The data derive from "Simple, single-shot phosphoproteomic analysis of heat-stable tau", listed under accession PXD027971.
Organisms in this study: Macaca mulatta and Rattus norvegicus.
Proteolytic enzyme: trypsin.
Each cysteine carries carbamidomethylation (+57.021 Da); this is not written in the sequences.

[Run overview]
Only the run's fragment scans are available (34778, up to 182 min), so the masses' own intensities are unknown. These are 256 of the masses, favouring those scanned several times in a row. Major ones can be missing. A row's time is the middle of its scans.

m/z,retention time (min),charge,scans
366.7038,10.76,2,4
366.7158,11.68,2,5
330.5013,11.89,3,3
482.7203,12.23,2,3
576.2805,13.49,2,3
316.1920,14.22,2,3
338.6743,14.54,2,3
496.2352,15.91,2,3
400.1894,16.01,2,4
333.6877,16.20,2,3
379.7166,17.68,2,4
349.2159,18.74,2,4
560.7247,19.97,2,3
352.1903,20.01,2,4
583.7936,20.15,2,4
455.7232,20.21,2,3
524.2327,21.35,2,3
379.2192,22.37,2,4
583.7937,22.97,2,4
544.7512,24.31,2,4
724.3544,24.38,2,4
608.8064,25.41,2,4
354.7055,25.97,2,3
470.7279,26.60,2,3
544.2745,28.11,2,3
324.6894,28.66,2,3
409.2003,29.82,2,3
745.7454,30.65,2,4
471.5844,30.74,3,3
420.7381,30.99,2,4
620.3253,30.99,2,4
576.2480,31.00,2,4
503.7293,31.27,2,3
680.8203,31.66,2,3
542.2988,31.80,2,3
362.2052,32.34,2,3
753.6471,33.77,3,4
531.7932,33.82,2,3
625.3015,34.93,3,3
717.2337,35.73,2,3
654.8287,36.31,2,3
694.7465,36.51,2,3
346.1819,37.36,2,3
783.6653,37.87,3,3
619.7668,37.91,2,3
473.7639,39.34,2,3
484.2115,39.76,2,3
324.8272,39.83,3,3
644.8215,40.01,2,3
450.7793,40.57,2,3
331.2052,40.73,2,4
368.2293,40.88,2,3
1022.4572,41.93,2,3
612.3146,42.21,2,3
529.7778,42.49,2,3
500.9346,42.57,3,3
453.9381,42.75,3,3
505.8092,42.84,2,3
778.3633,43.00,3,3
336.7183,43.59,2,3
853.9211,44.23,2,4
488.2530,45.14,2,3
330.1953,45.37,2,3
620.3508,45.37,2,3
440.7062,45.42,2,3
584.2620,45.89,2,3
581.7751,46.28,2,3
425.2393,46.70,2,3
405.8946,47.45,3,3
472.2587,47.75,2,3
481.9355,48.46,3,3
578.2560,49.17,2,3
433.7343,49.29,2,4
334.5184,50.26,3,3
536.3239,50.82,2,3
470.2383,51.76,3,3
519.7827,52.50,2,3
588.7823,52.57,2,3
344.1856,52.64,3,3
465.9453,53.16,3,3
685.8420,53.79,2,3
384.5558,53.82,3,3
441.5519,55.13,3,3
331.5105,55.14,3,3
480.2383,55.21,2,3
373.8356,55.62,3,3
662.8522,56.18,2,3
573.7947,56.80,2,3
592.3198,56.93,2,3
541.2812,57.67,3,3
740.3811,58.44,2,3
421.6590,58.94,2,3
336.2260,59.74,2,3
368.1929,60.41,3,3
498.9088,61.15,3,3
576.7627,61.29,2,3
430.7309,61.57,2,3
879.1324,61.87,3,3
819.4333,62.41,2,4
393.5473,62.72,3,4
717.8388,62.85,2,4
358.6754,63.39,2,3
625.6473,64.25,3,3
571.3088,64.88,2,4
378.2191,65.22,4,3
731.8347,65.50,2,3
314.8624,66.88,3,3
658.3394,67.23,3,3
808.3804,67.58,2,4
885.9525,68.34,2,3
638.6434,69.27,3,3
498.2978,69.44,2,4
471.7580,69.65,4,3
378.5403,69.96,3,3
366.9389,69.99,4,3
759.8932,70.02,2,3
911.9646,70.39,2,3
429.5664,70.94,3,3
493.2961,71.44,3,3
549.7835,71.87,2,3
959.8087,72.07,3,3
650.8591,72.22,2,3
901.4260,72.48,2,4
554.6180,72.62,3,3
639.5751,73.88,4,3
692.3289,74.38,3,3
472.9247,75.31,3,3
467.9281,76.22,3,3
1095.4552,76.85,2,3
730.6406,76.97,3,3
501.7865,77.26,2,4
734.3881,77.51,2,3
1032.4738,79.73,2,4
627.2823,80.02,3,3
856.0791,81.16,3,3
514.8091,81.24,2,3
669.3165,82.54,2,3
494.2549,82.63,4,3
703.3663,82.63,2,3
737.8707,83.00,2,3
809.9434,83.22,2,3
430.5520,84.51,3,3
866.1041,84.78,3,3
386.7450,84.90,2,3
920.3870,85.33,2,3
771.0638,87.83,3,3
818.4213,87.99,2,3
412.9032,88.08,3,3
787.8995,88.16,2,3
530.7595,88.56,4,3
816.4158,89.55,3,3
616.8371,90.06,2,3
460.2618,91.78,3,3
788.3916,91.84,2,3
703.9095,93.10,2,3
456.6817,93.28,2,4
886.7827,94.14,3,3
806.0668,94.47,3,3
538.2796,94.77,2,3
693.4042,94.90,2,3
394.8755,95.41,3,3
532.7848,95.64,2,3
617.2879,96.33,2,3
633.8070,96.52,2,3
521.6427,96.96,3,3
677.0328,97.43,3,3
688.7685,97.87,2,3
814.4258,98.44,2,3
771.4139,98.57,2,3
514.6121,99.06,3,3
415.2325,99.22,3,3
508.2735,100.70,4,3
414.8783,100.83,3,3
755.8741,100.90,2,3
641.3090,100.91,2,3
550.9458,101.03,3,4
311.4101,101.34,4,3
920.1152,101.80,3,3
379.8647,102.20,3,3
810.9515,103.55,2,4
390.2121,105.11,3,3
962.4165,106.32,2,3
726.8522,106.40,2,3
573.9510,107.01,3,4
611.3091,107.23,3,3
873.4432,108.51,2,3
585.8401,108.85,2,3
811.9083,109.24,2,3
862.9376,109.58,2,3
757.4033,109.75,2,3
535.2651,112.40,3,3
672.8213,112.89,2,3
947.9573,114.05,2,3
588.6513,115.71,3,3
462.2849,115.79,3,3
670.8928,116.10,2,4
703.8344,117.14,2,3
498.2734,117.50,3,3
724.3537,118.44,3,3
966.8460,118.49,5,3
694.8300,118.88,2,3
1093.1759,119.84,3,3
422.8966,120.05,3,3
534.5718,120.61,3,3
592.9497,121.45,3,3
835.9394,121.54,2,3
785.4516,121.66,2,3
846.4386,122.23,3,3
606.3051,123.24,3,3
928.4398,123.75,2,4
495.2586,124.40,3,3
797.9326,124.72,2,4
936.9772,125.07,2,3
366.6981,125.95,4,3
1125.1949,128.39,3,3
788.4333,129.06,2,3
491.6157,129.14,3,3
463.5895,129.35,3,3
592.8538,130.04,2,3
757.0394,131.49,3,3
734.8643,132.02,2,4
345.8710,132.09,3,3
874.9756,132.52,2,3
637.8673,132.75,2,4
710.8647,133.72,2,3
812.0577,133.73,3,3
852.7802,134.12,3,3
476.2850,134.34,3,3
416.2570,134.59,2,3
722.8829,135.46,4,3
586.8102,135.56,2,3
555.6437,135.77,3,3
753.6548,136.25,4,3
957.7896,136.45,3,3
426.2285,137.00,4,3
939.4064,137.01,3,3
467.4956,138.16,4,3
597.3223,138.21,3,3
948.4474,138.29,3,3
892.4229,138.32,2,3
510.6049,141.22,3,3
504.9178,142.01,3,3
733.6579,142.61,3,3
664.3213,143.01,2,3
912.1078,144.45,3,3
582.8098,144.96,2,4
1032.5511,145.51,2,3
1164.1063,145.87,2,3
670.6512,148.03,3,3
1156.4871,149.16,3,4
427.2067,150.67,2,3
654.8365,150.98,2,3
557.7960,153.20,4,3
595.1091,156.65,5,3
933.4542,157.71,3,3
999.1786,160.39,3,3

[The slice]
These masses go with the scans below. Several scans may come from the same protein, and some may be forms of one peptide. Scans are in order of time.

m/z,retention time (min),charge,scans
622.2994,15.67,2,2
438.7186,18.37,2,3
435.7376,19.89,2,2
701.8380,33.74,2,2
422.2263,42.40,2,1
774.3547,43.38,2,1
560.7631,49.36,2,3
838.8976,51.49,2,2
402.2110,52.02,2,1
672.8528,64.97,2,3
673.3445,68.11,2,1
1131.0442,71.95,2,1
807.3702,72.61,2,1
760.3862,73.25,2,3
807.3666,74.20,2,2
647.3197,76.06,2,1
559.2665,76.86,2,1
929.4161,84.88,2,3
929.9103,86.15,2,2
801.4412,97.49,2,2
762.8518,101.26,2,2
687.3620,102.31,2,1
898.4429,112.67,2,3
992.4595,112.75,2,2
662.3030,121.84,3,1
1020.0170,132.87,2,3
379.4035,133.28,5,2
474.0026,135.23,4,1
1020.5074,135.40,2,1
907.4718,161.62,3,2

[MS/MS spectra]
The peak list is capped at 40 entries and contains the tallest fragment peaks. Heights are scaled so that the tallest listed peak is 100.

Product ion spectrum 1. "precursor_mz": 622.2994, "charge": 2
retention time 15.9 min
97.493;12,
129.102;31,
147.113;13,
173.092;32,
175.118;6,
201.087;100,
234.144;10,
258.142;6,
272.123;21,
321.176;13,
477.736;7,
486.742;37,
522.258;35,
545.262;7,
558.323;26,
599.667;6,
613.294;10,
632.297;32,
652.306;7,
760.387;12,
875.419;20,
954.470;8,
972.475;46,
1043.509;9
Fragment assignments:
* 147.11 = y1
* 234.14 = y2
* 321.18 = y3
* 545.26 = y5
* 632.30 = y6
* 760.39 = y7
* 875.42 = y8
* 972.48 = y9
* 486.74 = y9^2
* 1043.51 = y10
* 522.26 = y10^2
* 201.09 = b2
* 272.12 = b3
* 129.10 = y1-18
* 954.47 = y9-18
* 477.74 = y9-18^2
* 173.09 = a2
* 613.29 = precursor-18^2
* 652.31 = internal PDKSSH
Candidates, best first:
1) AEAPDKSSHSSK 99%
Source protein: Microtubule associated protein 1A (EGK_17426, G7MX09)

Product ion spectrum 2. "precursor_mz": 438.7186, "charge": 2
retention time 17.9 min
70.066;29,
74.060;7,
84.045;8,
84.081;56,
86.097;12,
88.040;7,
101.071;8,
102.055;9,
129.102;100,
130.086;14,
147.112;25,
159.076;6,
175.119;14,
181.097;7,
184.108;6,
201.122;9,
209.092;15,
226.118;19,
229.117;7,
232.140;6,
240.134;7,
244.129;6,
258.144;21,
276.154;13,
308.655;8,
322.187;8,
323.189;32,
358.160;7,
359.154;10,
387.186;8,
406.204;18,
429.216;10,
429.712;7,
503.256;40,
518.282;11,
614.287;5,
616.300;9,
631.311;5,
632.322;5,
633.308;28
Fragment assignments:
* 147.11 = y1
* 276.15 = y2
* 518.28 = y4
* 633.31 = y5
* 244.13 = b2
* 359.15 = b3
* 129.10 = y1-18
* 130.09 = y1-17
* 258.14 = y2-18
* 387.19 = y3-18
* 226.12 = b2-18
* 88.04 = a1
* 429.71 = precursor-18^2
* 358.16 = internal DLE
* 84.05 = E-18 immonium
* 84.08 = K-17 immonium
* 86.10 = L/I immonium
* 102.06 = E immonium
Candidates, best first:
1) DKDLEEK 98%
Source protein: Microtubule associated protein 1A (EGK_17426, G7MX09)

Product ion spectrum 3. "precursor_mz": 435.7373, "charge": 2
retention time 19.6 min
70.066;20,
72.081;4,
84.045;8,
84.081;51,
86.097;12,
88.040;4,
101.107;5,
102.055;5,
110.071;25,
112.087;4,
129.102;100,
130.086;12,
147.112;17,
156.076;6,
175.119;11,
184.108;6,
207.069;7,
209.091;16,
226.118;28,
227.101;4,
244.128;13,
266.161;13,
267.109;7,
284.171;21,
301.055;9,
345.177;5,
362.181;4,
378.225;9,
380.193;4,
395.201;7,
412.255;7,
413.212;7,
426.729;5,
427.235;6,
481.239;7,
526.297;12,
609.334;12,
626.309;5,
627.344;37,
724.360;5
Fragment assignments:
* 147.11 = y1
* 284.17 = y2
* 413.21 = y3
* 526.30 = y4
* 627.34 = y5
* 378.23 = y6^2
* 244.13 = b2
* 345.18 = b3
* 724.36 = b6
* 129.10 = y1-18
* 130.09 = y1-17
* 266.16 = y2-18
* 395.20 = y3-18
* 609.33 = y5-18
* 226.12 = b2-18
* 227.10 = b2-17
* 88.04 = a1
* 426.73 = precursor-18^2
* 267.11 = internal EH
* 362.18 = internal LEH-18
* 380.19 = internal LEH
* 481.24 = internal TLEH
* 84.05 = E-18 immonium
* 84.08 = K-17 immonium
* 86.10 = L/I immonium
* 101.11 = K immonium
* 102.06 = E immonium
* 110.07 = H immonium
Candidates, best first:
1) DKTLEHK 99%
Source protein: Microtubule associated protein 1A (EGK_17426, G7MX09)

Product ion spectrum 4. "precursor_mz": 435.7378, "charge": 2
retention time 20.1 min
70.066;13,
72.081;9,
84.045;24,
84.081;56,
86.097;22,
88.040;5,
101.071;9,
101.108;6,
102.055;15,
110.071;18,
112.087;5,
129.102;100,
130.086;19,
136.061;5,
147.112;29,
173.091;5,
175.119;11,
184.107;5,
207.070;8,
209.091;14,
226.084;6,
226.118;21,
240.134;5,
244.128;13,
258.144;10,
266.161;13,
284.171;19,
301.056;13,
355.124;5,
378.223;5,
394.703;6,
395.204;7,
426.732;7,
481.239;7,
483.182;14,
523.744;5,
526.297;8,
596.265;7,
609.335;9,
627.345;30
Same precursor as scan 3. Shared peaks include scan 3's b2, y1, y2, y4, y5 and y6^2.
Fragment assignments:
* 147.11 = y1
* 284.17 = y2
* 526.30 = y4
* 627.35 = y5
* 378.22 = y6^2
* 244.13 = b2
* 129.10 = y1-18
* 130.09 = y1-17
* 266.16 = y2-18
* 395.20 = y3-18
* 609.34 = y5-18
* 226.12 = b2-18
* 88.04 = a1
* 426.73 = precursor-18^2
* 481.24 = internal TLEH
* 84.05 = E-18 immonium
* 84.08 = K-17 immonium
* 86.10 = L/I immonium
* 101.11 = K immonium
* 102.06 = E immonium
* 110.07 = H immonium
Candidates, best first:
1) DKTLEHK 99%
Source protein: Microtubule associated protein 1A (EGK_17426, G7MX09)

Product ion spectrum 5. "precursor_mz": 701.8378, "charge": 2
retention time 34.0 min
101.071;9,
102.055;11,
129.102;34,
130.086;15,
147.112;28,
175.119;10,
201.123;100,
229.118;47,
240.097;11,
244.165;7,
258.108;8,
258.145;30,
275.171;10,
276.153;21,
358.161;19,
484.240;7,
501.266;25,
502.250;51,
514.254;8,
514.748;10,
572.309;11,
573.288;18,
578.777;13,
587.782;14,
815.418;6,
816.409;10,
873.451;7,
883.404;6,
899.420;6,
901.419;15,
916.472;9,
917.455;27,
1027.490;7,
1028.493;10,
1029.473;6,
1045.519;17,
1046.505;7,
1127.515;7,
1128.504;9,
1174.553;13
Fragment assignments:
* 147.11 = y1
* 276.15 = y2
* 502.25 = y4
* 573.29 = y5
* 816.41 = y7
* 917.46 = y8
* 1045.52 = y9
* 1174.55 = y10
* 587.78 = y10^2
* 229.12 = b2
* 358.16 = b3
* 901.42 = b8
* 1127.52 = b10
* 129.10 = y1-18
* 130.09 = y1-17
* 258.15 = y2-18
* 484.24 = y4-18
* 1028.49 = y9-17
* 514.25 = y9-18^2
* 514.75 = y9-17^2
* 578.78 = y10-18^2
* 201.12 = a2
* 240.10 = internal EQ-18
* 258.11 = internal EQ
* 101.07 = Q immonium
* 102.06 = E immonium
Candidates, best first:
1) DLEQTDKAPEQ[Deamidated]K 90%
Source protein: Microtubule associated protein 1A (EGK_17426, G7MX09)

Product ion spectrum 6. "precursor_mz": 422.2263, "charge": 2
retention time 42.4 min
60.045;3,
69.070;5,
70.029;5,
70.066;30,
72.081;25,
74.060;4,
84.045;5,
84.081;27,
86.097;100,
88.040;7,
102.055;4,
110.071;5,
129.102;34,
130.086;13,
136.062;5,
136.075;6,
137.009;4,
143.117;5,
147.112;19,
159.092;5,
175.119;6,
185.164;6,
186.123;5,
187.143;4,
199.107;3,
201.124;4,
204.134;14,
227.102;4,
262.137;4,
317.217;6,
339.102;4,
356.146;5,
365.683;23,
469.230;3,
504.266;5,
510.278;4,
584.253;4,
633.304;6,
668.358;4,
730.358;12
Fragment assignments:
* 147.11 = y1
* 262.14 = y2
* 504.27 = y4
* 633.30 = y5
* 730.36 = y6
* 365.68 = y6^2
* 469.23 = b4
* 129.10 = y1-18
* 130.09 = y1-17
* 199.11 = internal PE-28
* 227.10 = internal PE
* 356.15 = internal PEE
* 584.25 = internal PEEID
* 70.07 = P immonium
* 84.05 = E-18 immonium
* 84.08 = K-17 immonium
* 86.10 = L/I immonium
* 88.04 = D immonium
* 102.06 = E immonium
Candidates, best first:
1) IPEEIDK 99%
Source protein: Microtubule associated protein 1A (EGK_17426, G7MX09)

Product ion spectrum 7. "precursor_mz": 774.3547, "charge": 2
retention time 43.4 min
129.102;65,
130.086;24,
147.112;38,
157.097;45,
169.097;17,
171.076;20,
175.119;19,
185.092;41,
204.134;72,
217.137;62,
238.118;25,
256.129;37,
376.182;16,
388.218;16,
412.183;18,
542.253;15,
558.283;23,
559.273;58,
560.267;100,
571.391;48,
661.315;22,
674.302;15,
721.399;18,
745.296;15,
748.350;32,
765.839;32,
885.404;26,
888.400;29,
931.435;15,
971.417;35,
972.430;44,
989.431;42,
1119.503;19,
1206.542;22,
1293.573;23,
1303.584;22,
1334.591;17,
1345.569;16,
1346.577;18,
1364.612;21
Fragment assignments:
* 147.11 = y1
* 204.13 = y2
* 185.09 = b2
* 256.13 = b3
* 989.43 = b10
* 129.10 = y1-18
* 130.09 = y1-17
* 542.25 = y6-17
* 238.12 = b3-18
* 412.18 = b5-18
* 971.42 = b10-18
* 157.10 = a2
* 765.84 = precursor-17^2
* 169.10 = internal PA
Candidates, best first:
1) SPASSFSHSTPSGNGK 90%
Source protein: Microtubule associated protein 1A (EGK_17426, G7MX09)

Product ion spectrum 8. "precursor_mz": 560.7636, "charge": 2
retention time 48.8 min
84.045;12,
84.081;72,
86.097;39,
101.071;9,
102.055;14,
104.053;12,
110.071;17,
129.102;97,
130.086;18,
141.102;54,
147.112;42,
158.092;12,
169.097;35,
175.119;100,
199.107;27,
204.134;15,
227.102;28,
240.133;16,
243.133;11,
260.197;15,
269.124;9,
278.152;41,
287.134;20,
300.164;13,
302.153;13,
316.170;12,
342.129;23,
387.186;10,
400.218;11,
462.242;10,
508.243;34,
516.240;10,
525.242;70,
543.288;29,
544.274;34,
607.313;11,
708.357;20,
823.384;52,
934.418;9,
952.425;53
Fragment assignments:
* 147.11 = y1
* 278.15 = y2
* 508.24 = y4
* 607.31 = y5
* 708.36 = y6
* 823.38 = y7
* 952.43 = y8
* 525.24 = y9^2
* 169.10 = b2
* 129.10 = y1-18
* 130.09 = y1-17
* 934.42 = y8-18
* 516.24 = y9-18^2
* 141.10 = a2
* 199.11 = internal PE-28
* 227.10 = internal PE
* 342.13 = internal PED
* 84.05 = E-18 immonium
* 84.08 = K-17 immonium
* 102.06 = E immonium
* 104.05 = M immonium
Candidates, best first:
1) APEDTVTEMK 99%
Source protein: Microtubule associated protein 1A (EGK_17426, G7MX09)

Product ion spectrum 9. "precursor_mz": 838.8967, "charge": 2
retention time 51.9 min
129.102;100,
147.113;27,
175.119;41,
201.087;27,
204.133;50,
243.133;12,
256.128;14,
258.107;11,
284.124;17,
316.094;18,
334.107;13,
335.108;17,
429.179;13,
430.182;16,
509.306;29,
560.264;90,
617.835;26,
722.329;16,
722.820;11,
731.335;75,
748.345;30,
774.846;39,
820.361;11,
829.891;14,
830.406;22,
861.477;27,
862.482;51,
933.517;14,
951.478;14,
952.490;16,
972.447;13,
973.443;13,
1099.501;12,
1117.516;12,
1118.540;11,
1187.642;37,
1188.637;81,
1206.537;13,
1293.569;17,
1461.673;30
Fragment assignments:
* 147.11 = y1
* 204.13 = y2
* 560.26 = y6
* 748.35 = y8
* 972.45 = y10
* 1206.54 = y12
* 1293.57 = y13
* 1461.67 = y15
* 731.34 = y15^2
* 774.85 = y16^2
* 1117.52 = b11
* 129.10 = y1-18
* 722.33 = y15-18^2
* 722.82 = y15-17^2
* 1099.50 = b11-18
* 829.89 = precursor-18^2
* 256.13 = internal SPA
* 973.44 = y10 iso1
Candidates, best first:
1) KSPASSFSHSTPSGN[Deamidated]GK 95%
Source protein: Microtubule associated protein 1A (EGK_17426, G7MX09)

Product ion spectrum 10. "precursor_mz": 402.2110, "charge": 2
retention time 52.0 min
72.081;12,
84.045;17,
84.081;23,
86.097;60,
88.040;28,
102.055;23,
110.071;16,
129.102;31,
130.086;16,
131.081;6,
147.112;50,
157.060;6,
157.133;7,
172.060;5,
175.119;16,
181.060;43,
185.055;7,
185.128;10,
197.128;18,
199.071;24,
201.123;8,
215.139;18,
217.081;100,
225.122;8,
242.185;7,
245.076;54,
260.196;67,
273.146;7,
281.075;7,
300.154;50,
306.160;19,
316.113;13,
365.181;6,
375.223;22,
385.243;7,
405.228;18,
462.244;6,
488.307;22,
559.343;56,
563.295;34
Fragment assignments:
* 147.11 = y1
* 260.20 = y2
* 375.22 = y3
* 488.31 = y4
* 559.34 = y5
* 245.08 = b2
* 316.11 = b3
* 129.10 = y1-18
* 130.09 = y1-17
* 242.19 = y2-18
* 88.04 = a1
* 217.08 = a2
* 157.13 = internal AL-28
* 185.13 = internal AL
* 300.15 = internal ALD
* 84.05 = E-18 immonium
* 84.08 = K-17 immonium
* 86.10 = L/I immonium
* 102.06 = E immonium
Candidates, best first:
1) DEALDIK 80%
Source protein: Microtubule associated protein 1A (EGK_17426, G7MX09), if the peptide is right

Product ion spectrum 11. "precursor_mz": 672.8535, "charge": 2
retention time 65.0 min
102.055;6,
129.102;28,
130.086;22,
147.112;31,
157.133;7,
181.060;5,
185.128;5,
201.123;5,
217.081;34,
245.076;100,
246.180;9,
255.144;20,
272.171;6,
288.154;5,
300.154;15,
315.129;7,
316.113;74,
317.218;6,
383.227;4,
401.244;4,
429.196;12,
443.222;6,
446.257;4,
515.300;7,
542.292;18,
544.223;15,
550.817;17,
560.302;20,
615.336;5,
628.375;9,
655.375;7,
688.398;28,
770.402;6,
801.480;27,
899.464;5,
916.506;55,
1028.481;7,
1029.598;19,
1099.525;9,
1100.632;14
Fragment assignments:
* 147.11 = y1
* 246.18 = y2
* 317.22 = y3
* 446.26 = y4
* 560.30 = y5
* 688.40 = y6
* 801.48 = y7
* 401.24 = y7^2
* 916.51 = y8
* 1029.60 = y9
* 515.30 = y9^2
* 1100.63 = y10
* 550.82 = y10^2
* 615.34 = y11^2
* 245.08 = b2
* 316.11 = b3
* 429.20 = b4
* 544.22 = b5
* 1028.48 = b9
* 1099.53 = b10
* 129.10 = y1-18
* 130.09 = y1-17
* 542.29 = y5-18
* 217.08 = a2
* 157.13 = internal AL-28
* 185.13 = internal AL
* 300.15 = internal ALD
* 315.13 = internal NEA
* 443.22 = internal KNEA
* 102.06 = E immonium
Candidates, best first:
1) DEALDIKNEAVK 99%
Source protein: Microtubule associated protein 1A (EGK_17426, G7MX09)

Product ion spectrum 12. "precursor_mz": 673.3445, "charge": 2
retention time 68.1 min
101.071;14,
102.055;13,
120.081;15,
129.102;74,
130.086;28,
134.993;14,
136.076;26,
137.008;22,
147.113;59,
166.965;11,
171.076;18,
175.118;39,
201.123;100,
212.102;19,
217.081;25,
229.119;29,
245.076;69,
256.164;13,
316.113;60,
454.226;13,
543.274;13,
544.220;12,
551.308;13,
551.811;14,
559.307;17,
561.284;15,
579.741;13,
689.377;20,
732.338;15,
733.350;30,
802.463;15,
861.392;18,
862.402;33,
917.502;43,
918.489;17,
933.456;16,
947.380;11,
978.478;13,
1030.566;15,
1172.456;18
Compared with scan 11, this peptide measures about 0.98 Da heavier. Recurring here: scan 11's b2, b3, b5 and y1. Moved by the same mass: that scan's y5 to 561.28, y6 to 689.38, y7 to 802.46, y8 to 917.50, y9 to 1030.57.
Fragment assignments:
* 147.11 = y1
* 561.28 = y5
* 689.38 = y6
* 802.46 = y7
* 917.50 = y8
* 1030.57 = y9
* 551.31 = y10^2
* 245.08 = b2
* 316.11 = b3
* 544.22 = b5
* 129.10 = y1-18
* 130.09 = y1-17
* 543.27 = y5-18
* 217.08 = a2
* 102.06 = E immonium
* 551.81 = y10^2 iso1
Candidates, best first:
1) DEALDIKN[Deamidated]EAVK 95%
Source protein: Microtubule associated protein 1A (EGK_17426, G7MX09)

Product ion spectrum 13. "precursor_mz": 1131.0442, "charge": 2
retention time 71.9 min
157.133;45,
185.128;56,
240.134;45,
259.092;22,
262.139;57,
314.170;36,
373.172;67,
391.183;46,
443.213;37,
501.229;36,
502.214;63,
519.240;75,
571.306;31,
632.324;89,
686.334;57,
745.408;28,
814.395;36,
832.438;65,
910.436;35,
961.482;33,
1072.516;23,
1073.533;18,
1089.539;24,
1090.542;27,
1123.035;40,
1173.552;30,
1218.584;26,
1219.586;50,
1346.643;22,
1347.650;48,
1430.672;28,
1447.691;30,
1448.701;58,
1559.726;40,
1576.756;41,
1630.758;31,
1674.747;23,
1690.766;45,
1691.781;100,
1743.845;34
Fragment assignments:
* 262.14 = y2
* 391.18 = y3
* 519.24 = y4
* 632.32 = y5
* 745.41 = y6
* 832.44 = y7
* 961.48 = y8
* 1089.54 = y9
* 1218.58 = y10
* 1346.64 = y11
* 1447.69 = y12
* 1690.77 = y14
* 185.13 = b2
* 314.17 = b3
* 443.21 = b4
* 571.31 = b5
* 686.33 = b6
* 814.40 = b7
* 373.17 = y3-18
* 501.23 = y4-18
* 502.21 = y4-17
* 1072.52 = y9-17
* 1430.67 = y12-17
* 157.13 = a2
* 259.09 = internal EE
* 1090.54 = y9 iso1
Candidates, best first:
1) ALEEKDQTQEQESLLQEDK 99%
Source protein: Microtubule associated protein 1A (EGK_17426, G7MX09)

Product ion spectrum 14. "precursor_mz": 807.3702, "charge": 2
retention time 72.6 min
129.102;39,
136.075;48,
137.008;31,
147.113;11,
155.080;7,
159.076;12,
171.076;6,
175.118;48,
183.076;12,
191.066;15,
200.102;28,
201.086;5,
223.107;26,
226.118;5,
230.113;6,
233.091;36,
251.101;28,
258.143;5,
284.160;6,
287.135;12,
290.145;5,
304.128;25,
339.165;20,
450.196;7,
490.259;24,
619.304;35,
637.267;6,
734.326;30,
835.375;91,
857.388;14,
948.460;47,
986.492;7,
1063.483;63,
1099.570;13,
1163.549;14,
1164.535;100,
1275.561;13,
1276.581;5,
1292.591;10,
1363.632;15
Fragment assignments:
* 175.12 = y1
* 290.15 = y2
* 490.26 = y4
* 619.30 = y5
* 734.33 = y6
* 835.38 = y7
* 948.46 = y8
* 1063.48 = y9
* 1164.54 = y10
* 1292.59 = y11
* 1363.63 = y12
* 251.10 = b2
* 450.20 = b4
* 1275.56 = y11-17
* 233.09 = b2-18
* 304.13 = b3-18
* 223.11 = a2
* 159.08 = internal SA
* 200.10 = internal AQ
* 230.11 = internal QT
* 287.14 = internal SAQ
* 136.08 = Y immonium
Candidates, best first:
1) YSAQTN[Deamidated]ITDESLDR 99%
Source protein: Microtubule associated protein 1A (EGK_17426, G7MX09)

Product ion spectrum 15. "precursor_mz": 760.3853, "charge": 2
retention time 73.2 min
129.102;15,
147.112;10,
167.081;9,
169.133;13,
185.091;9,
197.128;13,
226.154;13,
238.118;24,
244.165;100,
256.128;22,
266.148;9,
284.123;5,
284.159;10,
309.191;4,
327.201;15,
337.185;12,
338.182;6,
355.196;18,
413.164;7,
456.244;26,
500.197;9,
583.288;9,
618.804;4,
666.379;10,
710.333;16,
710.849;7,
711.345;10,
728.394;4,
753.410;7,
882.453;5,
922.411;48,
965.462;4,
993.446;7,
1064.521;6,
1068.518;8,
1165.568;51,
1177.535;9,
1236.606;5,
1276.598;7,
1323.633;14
Fragment assignments:
* 147.11 = y1
* 244.17 = y2
* 456.24 = y4
* 666.38 = y6
* 753.41 = y7
* 882.45 = y8
* 1068.52 = y10
* 1165.57 = y11
* 583.29 = y11^2
* 1236.61 = y12
* 618.80 = y12^2
* 1323.63 = y13
* 710.85 = y14^2
* 197.13 = b2
* 284.16 = b3
* 355.20 = b4
* 1064.52 = b11
* 1276.60 = b13
* 129.10 = y1-18
* 226.15 = y2-18
* 266.15 = b3-18
* 337.19 = b4-18
* 169.13 = a2
* 327.20 = a4
* 167.08 = internal PS-18
* 185.09 = internal PS
* 238.12 = internal PSA-18
* 256.13 = internal PSA
* 284.12 = internal PGQ[Deamidated]
* 413.16 = internal PGQ[Deamidated]E
* 500.20 = internal PGQ[Deamidated]ES
* 711.35 = y14^2 iso1
Candidates, best first:
1) VPSAPGQ[Deamidated]ESPIPDPK 98%
Source protein: Microtubule associated protein 1A (EGK_17426, G7MX09)

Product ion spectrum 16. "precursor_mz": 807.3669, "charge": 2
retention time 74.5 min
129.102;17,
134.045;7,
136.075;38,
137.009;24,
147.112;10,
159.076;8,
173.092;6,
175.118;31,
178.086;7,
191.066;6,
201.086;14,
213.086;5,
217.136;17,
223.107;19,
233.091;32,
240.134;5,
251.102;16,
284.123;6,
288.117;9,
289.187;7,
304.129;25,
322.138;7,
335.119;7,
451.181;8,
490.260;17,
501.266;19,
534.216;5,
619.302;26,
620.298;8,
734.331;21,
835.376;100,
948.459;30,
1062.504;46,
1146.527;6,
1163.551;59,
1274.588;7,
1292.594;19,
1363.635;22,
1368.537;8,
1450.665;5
Same precursor as scan 14, but 2 min later. A modification may sit on another residue here, which would move the fragments between the two sites. The peaks in common include that scan's y1, y4, y5, y6, y7, y8, y11 and y12.
Fragment assignments:
* 175.12 = y1
* 490.26 = y4
* 619.30 = y5
* 734.33 = y6
* 835.38 = y7
* 948.46 = y8
* 1062.50 = y9
* 1163.55 = y10
* 1292.59 = y11
* 1363.64 = y12
* 1450.67 = y13
* 251.10 = b2
* 322.14 = b3
* 451.18 = b4
* 1146.53 = y10-17
* 1274.59 = y11-18
* 233.09 = b2-18
* 304.13 = b3-18
* 534.22 = b5-18
* 223.11 = a2
* 159.08 = internal SA
* 173.09 = internal AQ[Deamidated]-28
* 201.09 = internal AQ[Deamidated]
* 288.12 = internal SAQ[Deamidated]
* 136.08 = Y immonium
Candidates, best first:
1) YSAQ[Deamidated]TNITDESLDR 99%
Source protein: Microtubule associated protein 1A (EGK_17426, G7MX09)

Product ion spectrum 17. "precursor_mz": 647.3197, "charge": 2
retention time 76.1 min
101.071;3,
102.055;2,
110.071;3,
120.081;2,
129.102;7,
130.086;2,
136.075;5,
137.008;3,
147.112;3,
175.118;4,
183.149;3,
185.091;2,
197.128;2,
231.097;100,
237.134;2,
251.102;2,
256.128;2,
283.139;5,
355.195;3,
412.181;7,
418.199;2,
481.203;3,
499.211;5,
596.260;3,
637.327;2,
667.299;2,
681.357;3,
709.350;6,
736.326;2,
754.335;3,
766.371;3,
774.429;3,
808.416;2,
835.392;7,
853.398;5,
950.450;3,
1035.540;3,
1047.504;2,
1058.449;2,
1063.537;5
Fragment assignments:
* 231.10 = y2
* 197.13 = b2
* 355.20 = b4
* 637.33 = b7
* 766.37 = b8
* 853.40 = b9
* 950.45 = b10
* 1063.54 = b11
* 835.39 = b9-18
* 1035.54 = a11
* 185.09 = internal PS
* 256.13 = internal PSA
* 283.14 = internal PGQ
* 412.18 = internal PGQE
* 499.21 = internal PGQES
* 596.26 = internal PGQESP
* 101.07 = Q immonium
* 102.06 = E immonium
Candidates, best first:
1) VPSAPGQESPIPD 99%
Source protein: Microtubule associated protein 1A (EGK_17426, G7MX09)

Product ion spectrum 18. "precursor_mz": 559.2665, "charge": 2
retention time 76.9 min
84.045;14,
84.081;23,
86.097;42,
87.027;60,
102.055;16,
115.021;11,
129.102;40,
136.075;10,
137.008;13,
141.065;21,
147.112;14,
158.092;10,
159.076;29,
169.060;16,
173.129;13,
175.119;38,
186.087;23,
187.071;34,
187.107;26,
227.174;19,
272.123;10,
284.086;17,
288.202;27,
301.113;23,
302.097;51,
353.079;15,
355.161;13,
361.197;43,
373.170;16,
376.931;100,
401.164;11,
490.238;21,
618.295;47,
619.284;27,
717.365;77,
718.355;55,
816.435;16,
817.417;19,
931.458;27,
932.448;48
Fragment assignments:
* 175.12 = y1
* 361.20 = y2
* 490.24 = y3
* 618.30 = y4
* 717.37 = y5
* 816.44 = y6
* 931.46 = y7
* 187.07 = b2
* 302.10 = b3
* 401.16 = b4
* 158.09 = y1-17
* 169.06 = b2-18
* 284.09 = b3-18
* 159.08 = a2
* 373.17 = a4
* 84.05 = E-18 immonium
* 102.06 = E immonium
Candidates, best first:
1) GQ[Deamidated]DVVQEWR 70%
Source protein: Microtubule associated protein 1A (EGK_17426, G7MX09), if the peptide is right

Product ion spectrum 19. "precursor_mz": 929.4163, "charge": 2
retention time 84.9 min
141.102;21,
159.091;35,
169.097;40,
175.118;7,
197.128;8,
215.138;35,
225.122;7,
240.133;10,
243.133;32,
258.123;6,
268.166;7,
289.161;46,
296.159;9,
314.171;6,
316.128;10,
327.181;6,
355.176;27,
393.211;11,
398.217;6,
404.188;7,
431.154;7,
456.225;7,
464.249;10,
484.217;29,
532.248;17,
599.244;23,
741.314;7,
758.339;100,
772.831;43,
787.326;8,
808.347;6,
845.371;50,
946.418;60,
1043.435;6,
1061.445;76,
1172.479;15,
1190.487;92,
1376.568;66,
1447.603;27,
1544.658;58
Fragment assignments:
* 175.12 = y1
* 289.16 = y2
* 404.19 = y3
* 532.25 = y4
* 758.34 = y6
* 845.37 = y7
* 946.42 = y8
* 1061.45 = y9
* 1190.49 = y10
* 1376.57 = y11
* 1447.60 = y12
* 1544.66 = y13
* 772.83 = y13^2
* 808.35 = y14^2
* 243.13 = b2
* 314.17 = b3
* 741.31 = y6-17
* 1043.44 = y9-18
* 1172.48 = y10-18
* 225.12 = b2-18
* 296.16 = b3-18
* 393.21 = b4-18
* 464.25 = b5-18
* 215.14 = a2
* 141.10 = internal AP-28
* 169.10 = internal AP
* 240.13 = internal APA
* 258.12 = internal AW
* 316.13 = internal WE
* 355.18 = internal PAW
* 431.15 = internal WED
* 484.22 = internal PAWE
* 599.24 = internal PAWED
* 159.09 = W immonium
Candidates, best first:
1) ELAPAWEDTSPEQDNR 99%
Source protein: Microtubule associated protein 1A (EGK_17426, G7MX09)

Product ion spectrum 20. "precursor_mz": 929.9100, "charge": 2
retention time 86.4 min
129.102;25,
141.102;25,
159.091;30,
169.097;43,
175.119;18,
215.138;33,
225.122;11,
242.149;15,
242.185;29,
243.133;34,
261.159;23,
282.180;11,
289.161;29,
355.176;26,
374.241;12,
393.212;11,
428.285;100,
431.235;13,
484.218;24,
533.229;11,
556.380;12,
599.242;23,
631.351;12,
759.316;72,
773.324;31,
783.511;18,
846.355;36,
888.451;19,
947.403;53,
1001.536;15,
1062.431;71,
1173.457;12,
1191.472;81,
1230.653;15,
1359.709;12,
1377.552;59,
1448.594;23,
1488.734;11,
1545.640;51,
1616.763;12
Against scan 19, this peptide measures about 0.99 Da heavier. Recurring here: that scan's b2, y1 and y2. Shifted by that mass: that scan's y4 to 533.23, y7 to 846.36, y8 to 947.40, y9 to 1062.43, y10 to 1191.47.
Fragment assignments:
* 175.12 = y1
* 289.16 = y2
* 533.23 = y4
* 846.36 = y7
* 947.40 = y8
* 1062.43 = y9
* 1191.47 = y10
* 1377.55 = y11
* 1448.59 = y12
* 1545.64 = y13
* 773.32 = y13^2
* 243.13 = b2
* 1173.46 = y10-18
* 225.12 = b2-18
* 393.21 = b4-18
* 215.14 = a2
* 141.10 = internal AP-28
* 169.10 = internal AP
* 282.18 = internal LAP
* 355.18 = internal PAW
* 484.22 = internal PAWE
* 599.24 = internal PAWED
* 159.09 = W immonium
Candidates, best first:
1) ELAPAWEDTSPEQ[Deamidated]DNR 95%
Source protein: Microtubule associated protein 1A (EGK_17426, G7MX09)

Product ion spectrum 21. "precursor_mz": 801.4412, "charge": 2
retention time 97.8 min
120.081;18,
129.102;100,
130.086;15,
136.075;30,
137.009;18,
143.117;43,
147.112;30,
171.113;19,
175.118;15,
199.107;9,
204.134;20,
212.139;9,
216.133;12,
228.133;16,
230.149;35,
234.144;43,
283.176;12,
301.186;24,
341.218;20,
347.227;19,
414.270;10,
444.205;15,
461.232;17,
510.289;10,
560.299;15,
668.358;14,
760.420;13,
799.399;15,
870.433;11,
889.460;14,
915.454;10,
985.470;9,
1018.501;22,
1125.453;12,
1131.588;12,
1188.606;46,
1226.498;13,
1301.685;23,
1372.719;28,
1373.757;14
Fragment assignments:
* 147.11 = y1
* 204.13 = y2
* 461.23 = y4
* 560.30 = y5
* 760.42 = y7
* 889.46 = y8
* 1018.50 = y9
* 1131.59 = y10
* 1188.61 = y11
* 1301.69 = y12
* 1372.72 = y13
* 230.15 = b2
* 301.19 = b3
* 414.27 = b4
* 129.10 = y1-18
* 130.09 = y1-17
* 444.21 = y4-17
* 212.14 = b2-18
* 283.18 = b3-18
* 143.12 = internal LG-28
* 171.11 = internal LG
* 228.13 = internal VQ
* 341.22 = internal LVQ
Candidates, best first:
1) TKALGLEESLVQEGK 99%
Source protein: Microtubule associated protein 1A (EGK_17426, G7MX09)

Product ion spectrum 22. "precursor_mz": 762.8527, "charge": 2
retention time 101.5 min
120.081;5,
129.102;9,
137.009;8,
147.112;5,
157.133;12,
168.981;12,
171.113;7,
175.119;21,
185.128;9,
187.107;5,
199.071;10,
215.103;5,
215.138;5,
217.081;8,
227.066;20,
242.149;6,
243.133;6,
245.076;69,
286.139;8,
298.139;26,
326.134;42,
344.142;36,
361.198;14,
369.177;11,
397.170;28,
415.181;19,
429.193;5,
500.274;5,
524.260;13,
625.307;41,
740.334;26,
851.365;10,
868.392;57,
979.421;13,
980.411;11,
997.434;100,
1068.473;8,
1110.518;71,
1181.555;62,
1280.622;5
Fragment assignments:
* 175.12 = y1
* 361.20 = y2
* 524.26 = y3
* 625.31 = y4
* 740.33 = y5
* 868.39 = y6
* 997.43 = y7
* 1110.52 = y8
* 1181.56 = y9
* 1280.62 = y10
* 245.08 = b2
* 344.14 = b3
* 415.18 = b4
* 851.37 = y6-17
* 979.42 = y7-18
* 980.41 = y7-17
* 227.07 = b2-18
* 326.13 = b3-18
* 397.17 = b4-18
* 217.08 = a2
* 157.13 = internal AL-28
* 171.11 = internal VA
* 185.13 = internal AL
* 187.11 = internal DV-28
* 215.10 = internal DV
* 215.14 = internal LE-28
* 243.13 = internal LE
* 286.14 = internal DVA
Candidates, best first:
1) EDVALEQDTYWR 99%
Source protein: Microtubule associated protein 1A (EGK_17426, G7MX09)

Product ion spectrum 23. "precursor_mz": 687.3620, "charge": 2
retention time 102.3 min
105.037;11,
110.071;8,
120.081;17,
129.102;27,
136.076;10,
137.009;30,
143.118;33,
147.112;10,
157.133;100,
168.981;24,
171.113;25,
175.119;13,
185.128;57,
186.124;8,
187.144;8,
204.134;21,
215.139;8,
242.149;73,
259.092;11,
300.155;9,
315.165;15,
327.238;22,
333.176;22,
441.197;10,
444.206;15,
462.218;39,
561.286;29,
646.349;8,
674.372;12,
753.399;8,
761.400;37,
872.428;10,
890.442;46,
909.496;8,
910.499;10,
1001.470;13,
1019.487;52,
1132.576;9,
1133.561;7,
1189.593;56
Fragment assignments:
* 147.11 = y1
* 204.13 = y2
* 333.18 = y3
* 462.22 = y4
* 561.29 = y5
* 674.37 = y6
* 761.40 = y7
* 890.44 = y8
* 1019.49 = y9
* 1132.58 = y10
* 1189.59 = y11
* 185.13 = b2
* 242.15 = b3
* 129.10 = y1-18
* 186.12 = y2-18
* 315.17 = y3-18
* 444.21 = y4-18
* 872.43 = y8-18
* 1001.47 = y9-18
* 157.13 = a2
* 143.12 = internal LG-28
* 171.11 = internal LG
* 259.09 = internal EE
* 300.16 = internal GLE
Candidates, best first:
1) ALGLEESLVQ[Deamidated]EGK 99%
Source protein: Microtubule associated protein 1A (EGK_17426, G7MX09)

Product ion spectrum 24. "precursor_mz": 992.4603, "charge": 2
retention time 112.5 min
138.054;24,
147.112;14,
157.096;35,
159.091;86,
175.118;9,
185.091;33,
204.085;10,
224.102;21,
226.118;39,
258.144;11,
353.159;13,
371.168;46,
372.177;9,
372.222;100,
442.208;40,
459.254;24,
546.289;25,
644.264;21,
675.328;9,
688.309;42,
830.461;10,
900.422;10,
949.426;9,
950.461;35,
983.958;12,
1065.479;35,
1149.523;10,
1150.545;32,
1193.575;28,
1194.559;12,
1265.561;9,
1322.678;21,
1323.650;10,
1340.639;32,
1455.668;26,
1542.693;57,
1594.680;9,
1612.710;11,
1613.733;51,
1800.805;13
Fragment assignments:
* 147.11 = y1
* 372.22 = y3
* 459.25 = y4
* 546.29 = y5
* 675.33 = y6
* 950.46 = y8
* 1065.48 = y9
* 1193.58 = y10
* 1340.64 = y11
* 1455.67 = y12
* 1542.69 = y13
* 1613.73 = y14
* 900.42 = y15^2
* 185.09 = b2
* 371.17 = b3
* 442.21 = b4
* 644.26 = b6
* 258.14 = y2-17
* 353.16 = b3-18
* 1594.68 = b14-18
* 157.10 = a2
* 226.12 = internal PQ
* 159.09 = W immonium
Candidates, best first:
1) SPWASDFKDFQESSPQK 99%
Source protein: Microtubule associated protein 1A (EGK_17426, G7MX09)

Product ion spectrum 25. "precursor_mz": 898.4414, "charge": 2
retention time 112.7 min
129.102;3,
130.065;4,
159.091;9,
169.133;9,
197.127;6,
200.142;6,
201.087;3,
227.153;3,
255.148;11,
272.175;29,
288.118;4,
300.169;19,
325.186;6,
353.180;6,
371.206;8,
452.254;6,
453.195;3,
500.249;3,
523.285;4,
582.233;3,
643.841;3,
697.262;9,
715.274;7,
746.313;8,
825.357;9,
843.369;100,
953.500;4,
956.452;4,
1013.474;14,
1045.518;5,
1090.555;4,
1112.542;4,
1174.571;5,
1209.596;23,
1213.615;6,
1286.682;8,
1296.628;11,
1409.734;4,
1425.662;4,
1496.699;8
Fragment assignments:
* 746.31 = y6
* 843.37 = y7
* 956.45 = y8
* 1013.47 = y9
* 1112.54 = y10
* 1209.60 = y11
* 1296.63 = y12
* 1425.66 = y13
* 1496.70 = y14
* 300.17 = b2
* 371.21 = b3
* 500.25 = b4
* 953.50 = b9
* 129.10 = y1-18
* 825.36 = y7-18
* 272.18 = a2
* 169.13 = internal PV-28
* 197.13 = internal PV
* 201.09 = internal AE
* 288.12 = internal AES
* 453.20 = internal PPEE
* 582.23 = internal PPEEE
* 697.26 = internal PPEEED
* 159.09 = W immonium
Candidates, best first:
1) WLAESPVGLPPEEEDK 99%
Source protein: Microtubule associated protein 1A (EGK_17426, G7MX09)

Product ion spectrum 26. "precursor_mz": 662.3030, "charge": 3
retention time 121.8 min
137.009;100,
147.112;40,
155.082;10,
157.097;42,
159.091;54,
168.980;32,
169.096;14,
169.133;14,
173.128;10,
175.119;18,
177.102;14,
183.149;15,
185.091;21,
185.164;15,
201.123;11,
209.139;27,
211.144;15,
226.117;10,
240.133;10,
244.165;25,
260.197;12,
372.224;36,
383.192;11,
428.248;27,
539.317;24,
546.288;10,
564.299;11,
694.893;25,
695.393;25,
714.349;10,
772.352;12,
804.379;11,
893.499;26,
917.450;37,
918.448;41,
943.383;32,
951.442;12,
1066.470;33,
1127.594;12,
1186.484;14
Relative to scan 24, this peptide measures about 0.98 Da heavier. Recurring here: scan 24's b2, y1, y3 and y5. Moved by the same mass: that scan's y8 to 951.44, y9 to 1066.47.
Fragment assignments:
* 147.11 = y1
* 372.22 = y3
* 546.29 = y5
* 804.38 = y7
* 951.44 = y8
* 1066.47 = y9
* 772.35 = y13^2
* 185.09 = b2
* 157.10 = a2
* 159.09 = W immonium
Candidates, best first:
1) SPWASDFKDFQ[Deamidated]ESSPQK 98%
Source protein: Microtubule associated protein 1A (EGK_17426, G7MX09)

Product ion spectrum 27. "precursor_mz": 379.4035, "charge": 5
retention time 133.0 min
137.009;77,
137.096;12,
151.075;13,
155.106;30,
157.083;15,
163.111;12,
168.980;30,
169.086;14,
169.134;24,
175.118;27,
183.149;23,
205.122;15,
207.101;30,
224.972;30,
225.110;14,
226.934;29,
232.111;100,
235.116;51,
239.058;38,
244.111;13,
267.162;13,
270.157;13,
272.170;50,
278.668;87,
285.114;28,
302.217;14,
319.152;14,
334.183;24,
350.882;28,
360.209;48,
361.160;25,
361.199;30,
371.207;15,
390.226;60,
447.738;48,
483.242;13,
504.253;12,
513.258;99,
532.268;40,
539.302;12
Fragment assignments:
* 175.12 = y1
* 272.17 = y2
* 278.67 = y5^2
* 371.21 = y7^2
* 539.30 = y5-17
* 270.16 = y5-17^2
* 334.18 = y6-17^2
Candidates, best first:
1) KVWFPHELDGQGARPR 90%
Source protein: Microtubule associated protein 1A (EGK_17426, G7MX09)

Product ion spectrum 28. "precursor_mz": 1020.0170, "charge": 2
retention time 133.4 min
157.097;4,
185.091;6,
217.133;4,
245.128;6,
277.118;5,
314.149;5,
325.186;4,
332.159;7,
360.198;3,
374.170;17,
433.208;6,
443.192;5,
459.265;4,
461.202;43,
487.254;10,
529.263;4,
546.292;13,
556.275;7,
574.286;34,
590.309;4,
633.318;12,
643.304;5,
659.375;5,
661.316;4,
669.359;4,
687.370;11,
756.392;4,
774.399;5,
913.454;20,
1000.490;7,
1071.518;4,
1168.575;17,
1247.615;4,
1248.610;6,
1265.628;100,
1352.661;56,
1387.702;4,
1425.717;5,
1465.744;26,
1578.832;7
Fragment assignments:
* 360.20 = y3
* 459.27 = y4
* 590.31 = y5
* 913.45 = y8
* 1000.49 = y9
* 1071.52 = y10
* 1168.58 = y11
* 1265.63 = y12
* 633.32 = y12^2
* 1352.66 = y13
* 1465.74 = y14
* 1578.83 = y15
* 185.09 = b2
* 332.16 = b3
* 461.20 = b4
* 574.29 = b5
* 687.37 = b6
* 774.40 = b7
* 1247.62 = y12-18
* 1248.61 = y12-17
* 314.15 = b3-18
* 443.19 = b4-18
* 556.28 = b5-18
* 669.36 = b6-18
* 756.39 = b7-18
* 157.10 = a2
* 433.21 = a4
* 546.29 = a5
* 659.38 = a6
* 217.13 = internal PF-28
* 245.13 = internal PF
* 277.12 = internal FE
* 374.17 = internal PFE
* 487.25 = internal PFEI
Candidates, best first:
1) SPFEIISPPASPPEMVGQR 99%
Source protein: Microtubule associated protein 1A (EGK_17426, G7MX09)

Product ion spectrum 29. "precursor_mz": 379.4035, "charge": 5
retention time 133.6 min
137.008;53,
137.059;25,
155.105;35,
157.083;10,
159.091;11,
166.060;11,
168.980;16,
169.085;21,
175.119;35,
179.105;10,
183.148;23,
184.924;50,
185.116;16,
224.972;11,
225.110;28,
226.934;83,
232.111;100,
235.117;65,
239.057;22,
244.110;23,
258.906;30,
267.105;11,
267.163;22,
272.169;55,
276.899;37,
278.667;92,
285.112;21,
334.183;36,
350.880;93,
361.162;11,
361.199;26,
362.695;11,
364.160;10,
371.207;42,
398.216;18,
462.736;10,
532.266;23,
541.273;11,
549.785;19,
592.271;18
The same precursor as scan 27. Shared peaks include that scan's y1, y2, y5^2 and y7^2.
Fragment assignments:
* 175.12 = y1
* 272.17 = y2
* 278.67 = y5^2
* 371.21 = y7^2
* 549.79 = y10^2
* 398.22 = b6^2
* 462.74 = b7^2
* 541.27 = b14^3
* 334.18 = y6-17^2
* 362.70 = y7-17^2
* 364.16 = internal PHE
* 592.27 = internal PHELD
* 159.09 = W immonium
Candidates, best first:
1) KVWFPHELDGQGARPR 90%
Source protein: Microtubule associated protein 1A (EGK_17426, G7MX09)

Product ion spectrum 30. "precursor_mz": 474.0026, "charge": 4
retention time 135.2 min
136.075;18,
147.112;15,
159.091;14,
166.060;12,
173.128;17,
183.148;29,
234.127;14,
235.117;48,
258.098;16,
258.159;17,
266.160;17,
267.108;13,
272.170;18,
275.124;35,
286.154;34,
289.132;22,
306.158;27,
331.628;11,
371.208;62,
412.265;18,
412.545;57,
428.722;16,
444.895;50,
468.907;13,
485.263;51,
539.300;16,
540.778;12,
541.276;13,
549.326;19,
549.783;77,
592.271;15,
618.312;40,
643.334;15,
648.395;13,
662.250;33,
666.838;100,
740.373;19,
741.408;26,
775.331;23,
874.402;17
Same neutral mass as scan 29, in a different charge state, but 2 min later. The peaks in common include that scan's b14^3, y2, y7^2 and y10^2.
Fragment assignments:
* 272.17 = y2
* 741.41 = y7
* 371.21 = y7^2
* 428.72 = y8^2
* 485.26 = y9^2
* 549.78 = y10^2
* 618.31 = y11^2
* 412.55 = y11^3
* 666.84 = y12^2
* 444.90 = y12^3
* 740.37 = y13^2
* 541.28 = b14^3
* 539.30 = y5-17
* 540.78 = y10-18^2
* 235.12 = internal PH
* 258.16 = internal VW-28
* 267.11 = internal HE
* 286.15 = internal VW
* 592.27 = internal PHELD
* 159.09 = W immonium
Candidates, best first:
1) KVWFPHELDGQGARPR 99%
Source protein: Microtubule associated protein 1A (EGK_17426, G7MX09)
Apparently also in the isolation window: HHEEEIVHHKK [z=3] - y1 147.11, b2 275.12, y3 412.27, y4 549.33, y5 648.40, b5 662.25, b6 775.33, b7 874.40

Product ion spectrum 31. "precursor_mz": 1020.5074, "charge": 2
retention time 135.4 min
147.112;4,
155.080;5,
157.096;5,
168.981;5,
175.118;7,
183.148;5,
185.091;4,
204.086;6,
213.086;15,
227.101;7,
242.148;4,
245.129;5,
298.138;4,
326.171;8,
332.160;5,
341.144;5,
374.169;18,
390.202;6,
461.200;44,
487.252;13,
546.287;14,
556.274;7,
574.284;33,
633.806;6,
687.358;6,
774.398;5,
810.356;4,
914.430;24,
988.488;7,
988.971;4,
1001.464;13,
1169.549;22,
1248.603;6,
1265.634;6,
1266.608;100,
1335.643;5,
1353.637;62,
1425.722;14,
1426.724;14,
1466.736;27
Against scan 28, the neutral mass is about 0.98 Da heavier. Shared peaks include that scan's b2, b3, b4, b5, b6 and b7. Moved by the same mass, divided by the ion's charge: that scan's y8 to 914.43, y9 to 1001.46, y11 to 1169.55, y12 to 1266.61, y12^2 to 633.81.
Fragment assignments:
* 175.12 = y1
* 914.43 = y8
* 1001.46 = y9
* 1169.55 = y11
* 1266.61 = y12
* 633.81 = y12^2
* 1353.64 = y13
* 1466.74 = y14
* 185.09 = b2
* 332.16 = b3
* 461.20 = b4
* 574.28 = b5
* 687.36 = b6
* 774.40 = b7
* 1248.60 = y12-18
* 556.27 = b5-18
* 157.10 = a2
* 546.29 = a5
* 227.10 = internal PE
* 245.13 = internal PF
* 374.17 = internal PFE
* 390.20 = internal FEI
* 487.25 = internal PFEI
Candidates, best first:
1) SPFEIISPPASPPEMVGQ[Deamidated]R 85%
Source protein: Microtubule associated protein 1A (EGK_17426, G7MX09)

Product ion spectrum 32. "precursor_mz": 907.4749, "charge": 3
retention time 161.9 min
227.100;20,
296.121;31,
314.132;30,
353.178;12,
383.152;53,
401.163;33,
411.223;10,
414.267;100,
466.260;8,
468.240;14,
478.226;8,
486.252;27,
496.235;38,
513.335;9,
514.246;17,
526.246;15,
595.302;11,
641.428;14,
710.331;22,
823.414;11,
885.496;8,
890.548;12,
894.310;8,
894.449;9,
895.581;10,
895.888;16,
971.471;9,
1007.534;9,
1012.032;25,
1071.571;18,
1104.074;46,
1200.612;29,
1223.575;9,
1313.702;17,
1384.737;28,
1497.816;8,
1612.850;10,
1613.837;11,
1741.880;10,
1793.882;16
Fragment assignments:
* 414.27 = y4
* 513.34 = y5
* 641.43 = y6
* 885.50 = y8
* 1071.57 = y9
* 1200.61 = y10
* 1313.70 = y11
* 1384.74 = y12
* 1497.82 = y13
* 1612.85 = y14
* 1741.88 = y15
* 1012.03 = y18^2
* 1104.07 = y20^2
* 314.13 = b3
* 401.16 = b4
* 514.25 = b5
* 1223.58 = b12
* 296.12 = b3-18
* 383.15 = b4-18
* 496.24 = b5-18
* 486.25 = a5
* 227.10 = internal PE
* 353.18 = internal PSPA
* 411.22 = internal PALE
* 466.26 = internal PSPAL
* 526.25 = internal PALED
* 595.30 = internal PSPALE
Candidates, best first:
1) SPESLPSPALEDIAIEWEDKVPGLK 99%
Source protein: Microtubule associated protein 1A (EGK_17426, G7MX09)

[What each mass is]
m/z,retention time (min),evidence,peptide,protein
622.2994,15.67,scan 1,AEAPDKSSHSSK,Microtubule associated protein 1A (G7MX09)
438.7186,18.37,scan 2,DKDLEEK,Microtubule associated protein 1A (G7MX09)
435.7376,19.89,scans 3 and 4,DKTLEHK,Microtubule associated protein 1A (G7MX09)
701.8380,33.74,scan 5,DLEQTDKAPEQ[Deamidated]K,Microtubule associated protein 1A (G7MX09)
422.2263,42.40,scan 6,IPEEIDK,Microtubule associated protein 1A (G7MX09)
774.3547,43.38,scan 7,SPASSFSHSTPSGNGK,Microtubule associated protein 1A (G7MX09)
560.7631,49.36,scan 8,APEDTVTEMK,Microtubule associated protein 1A (G7MX09)
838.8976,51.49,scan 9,KSPASSFSHSTPSGN[Deamidated]GK,Microtubule associated protein 1A (G7MX09)
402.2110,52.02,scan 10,DEALDIK (uncertain),"Microtubule associated protein 1A (G7MX09), if the peptide is right"
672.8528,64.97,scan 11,DEALDIKNEAVK,Microtubule associated protein 1A (G7MX09)
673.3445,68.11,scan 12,DEALDIKN[Deamidated]EAVK,Microtubule associated protein 1A (G7MX09)
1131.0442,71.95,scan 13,ALEEKDQTQEQESLLQEDK,Microtubule associated protein 1A (G7MX09)
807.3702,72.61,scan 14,YSAQTN[Deamidated]ITDESLDR,Microtubule associated protein 1A (G7MX09)
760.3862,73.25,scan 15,VPSAPGQ[Deamidated]ESPIPDPK,Microtubule associated protein 1A (G7MX09)
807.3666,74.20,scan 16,YSAQ[Deamidated]TNITDESLDR,Microtubule associated protein 1A (G7MX09)
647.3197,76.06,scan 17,VPSAPGQESPIPD,Microtubule associated protein 1A (G7MX09)
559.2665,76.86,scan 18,GQ[Deamidated]DVVQEWR (uncertain),"Microtubule associated protein 1A (G7MX09), if the peptide is right"
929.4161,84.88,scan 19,ELAPAWEDTSPEQDNR,Microtubule associated protein 1A (G7MX09)
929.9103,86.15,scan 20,ELAPAWEDTSPEQ[Deamidated]DNR,Microtubule associated protein 1A (G7MX09)
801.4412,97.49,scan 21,TKALGLEESLVQEGK,Microtubule associated protein 1A (G7MX09)
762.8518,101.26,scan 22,EDVALEQDTYWR,Microtubule associated protein 1A (G7MX09)
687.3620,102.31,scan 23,ALGLEESLVQ[Deamidated]EGK,Microtubule associated protein 1A (G7MX09)
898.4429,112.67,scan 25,WLAESPVGLPPEEEDK,Microtubule associated protein 1A (G7MX09)
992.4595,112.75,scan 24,SPWASDFKDFQESSPQK,Microtubule associated protein 1A (G7MX09)
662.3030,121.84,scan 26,SPWASDFKDFQ[Deamidated]ESSPQK,Microtubule associated protein 1A (G7MX09)
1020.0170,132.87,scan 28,SPFEIISPPASPPEMVGQR,Microtubule associated protein 1A (G7MX09)
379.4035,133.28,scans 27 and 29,KVWFPHELDGQGARPR,Microtubule associated protein 1A (G7MX09)
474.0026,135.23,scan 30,KVWFPHELDGQGARPR,Microtubule associated protein 1A (G7MX09)
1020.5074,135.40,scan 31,SPFEIISPPASPPEMVGQ[Deamidated]R,Microtubule associated protein 1A (G7MX09)
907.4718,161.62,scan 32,SPESLPSPALEDIAIEWEDKVPGLK,Microtubule associated protein 1A (G7MX09)

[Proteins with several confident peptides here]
- Scans 1, 2, 3, 4, 5, 6, 7, 8, 9, 11, 12, 13, 14, 15, 16, 17, 19, 20, 21, 22, 23, 24, 25, 26, 27, 28, 29, 30, 31 and 32: 22 peptides of Microtubule associated protein 1A (EGK_17426, G7MX09). These scans cover residues 1511-1541, 1564-1588, 1610-1616, 1630-1641, 1672-1678, 1772-1778, 1791-1800, 1803-1814, 1852-1870, 1899-1913, 1947-1962, 1968-1979, 1986-2001, 2030-2046, 2053-2068, 2072-2105 and 2203-2214 of its 2992 residues. Scans 10 and 18 may belong here too.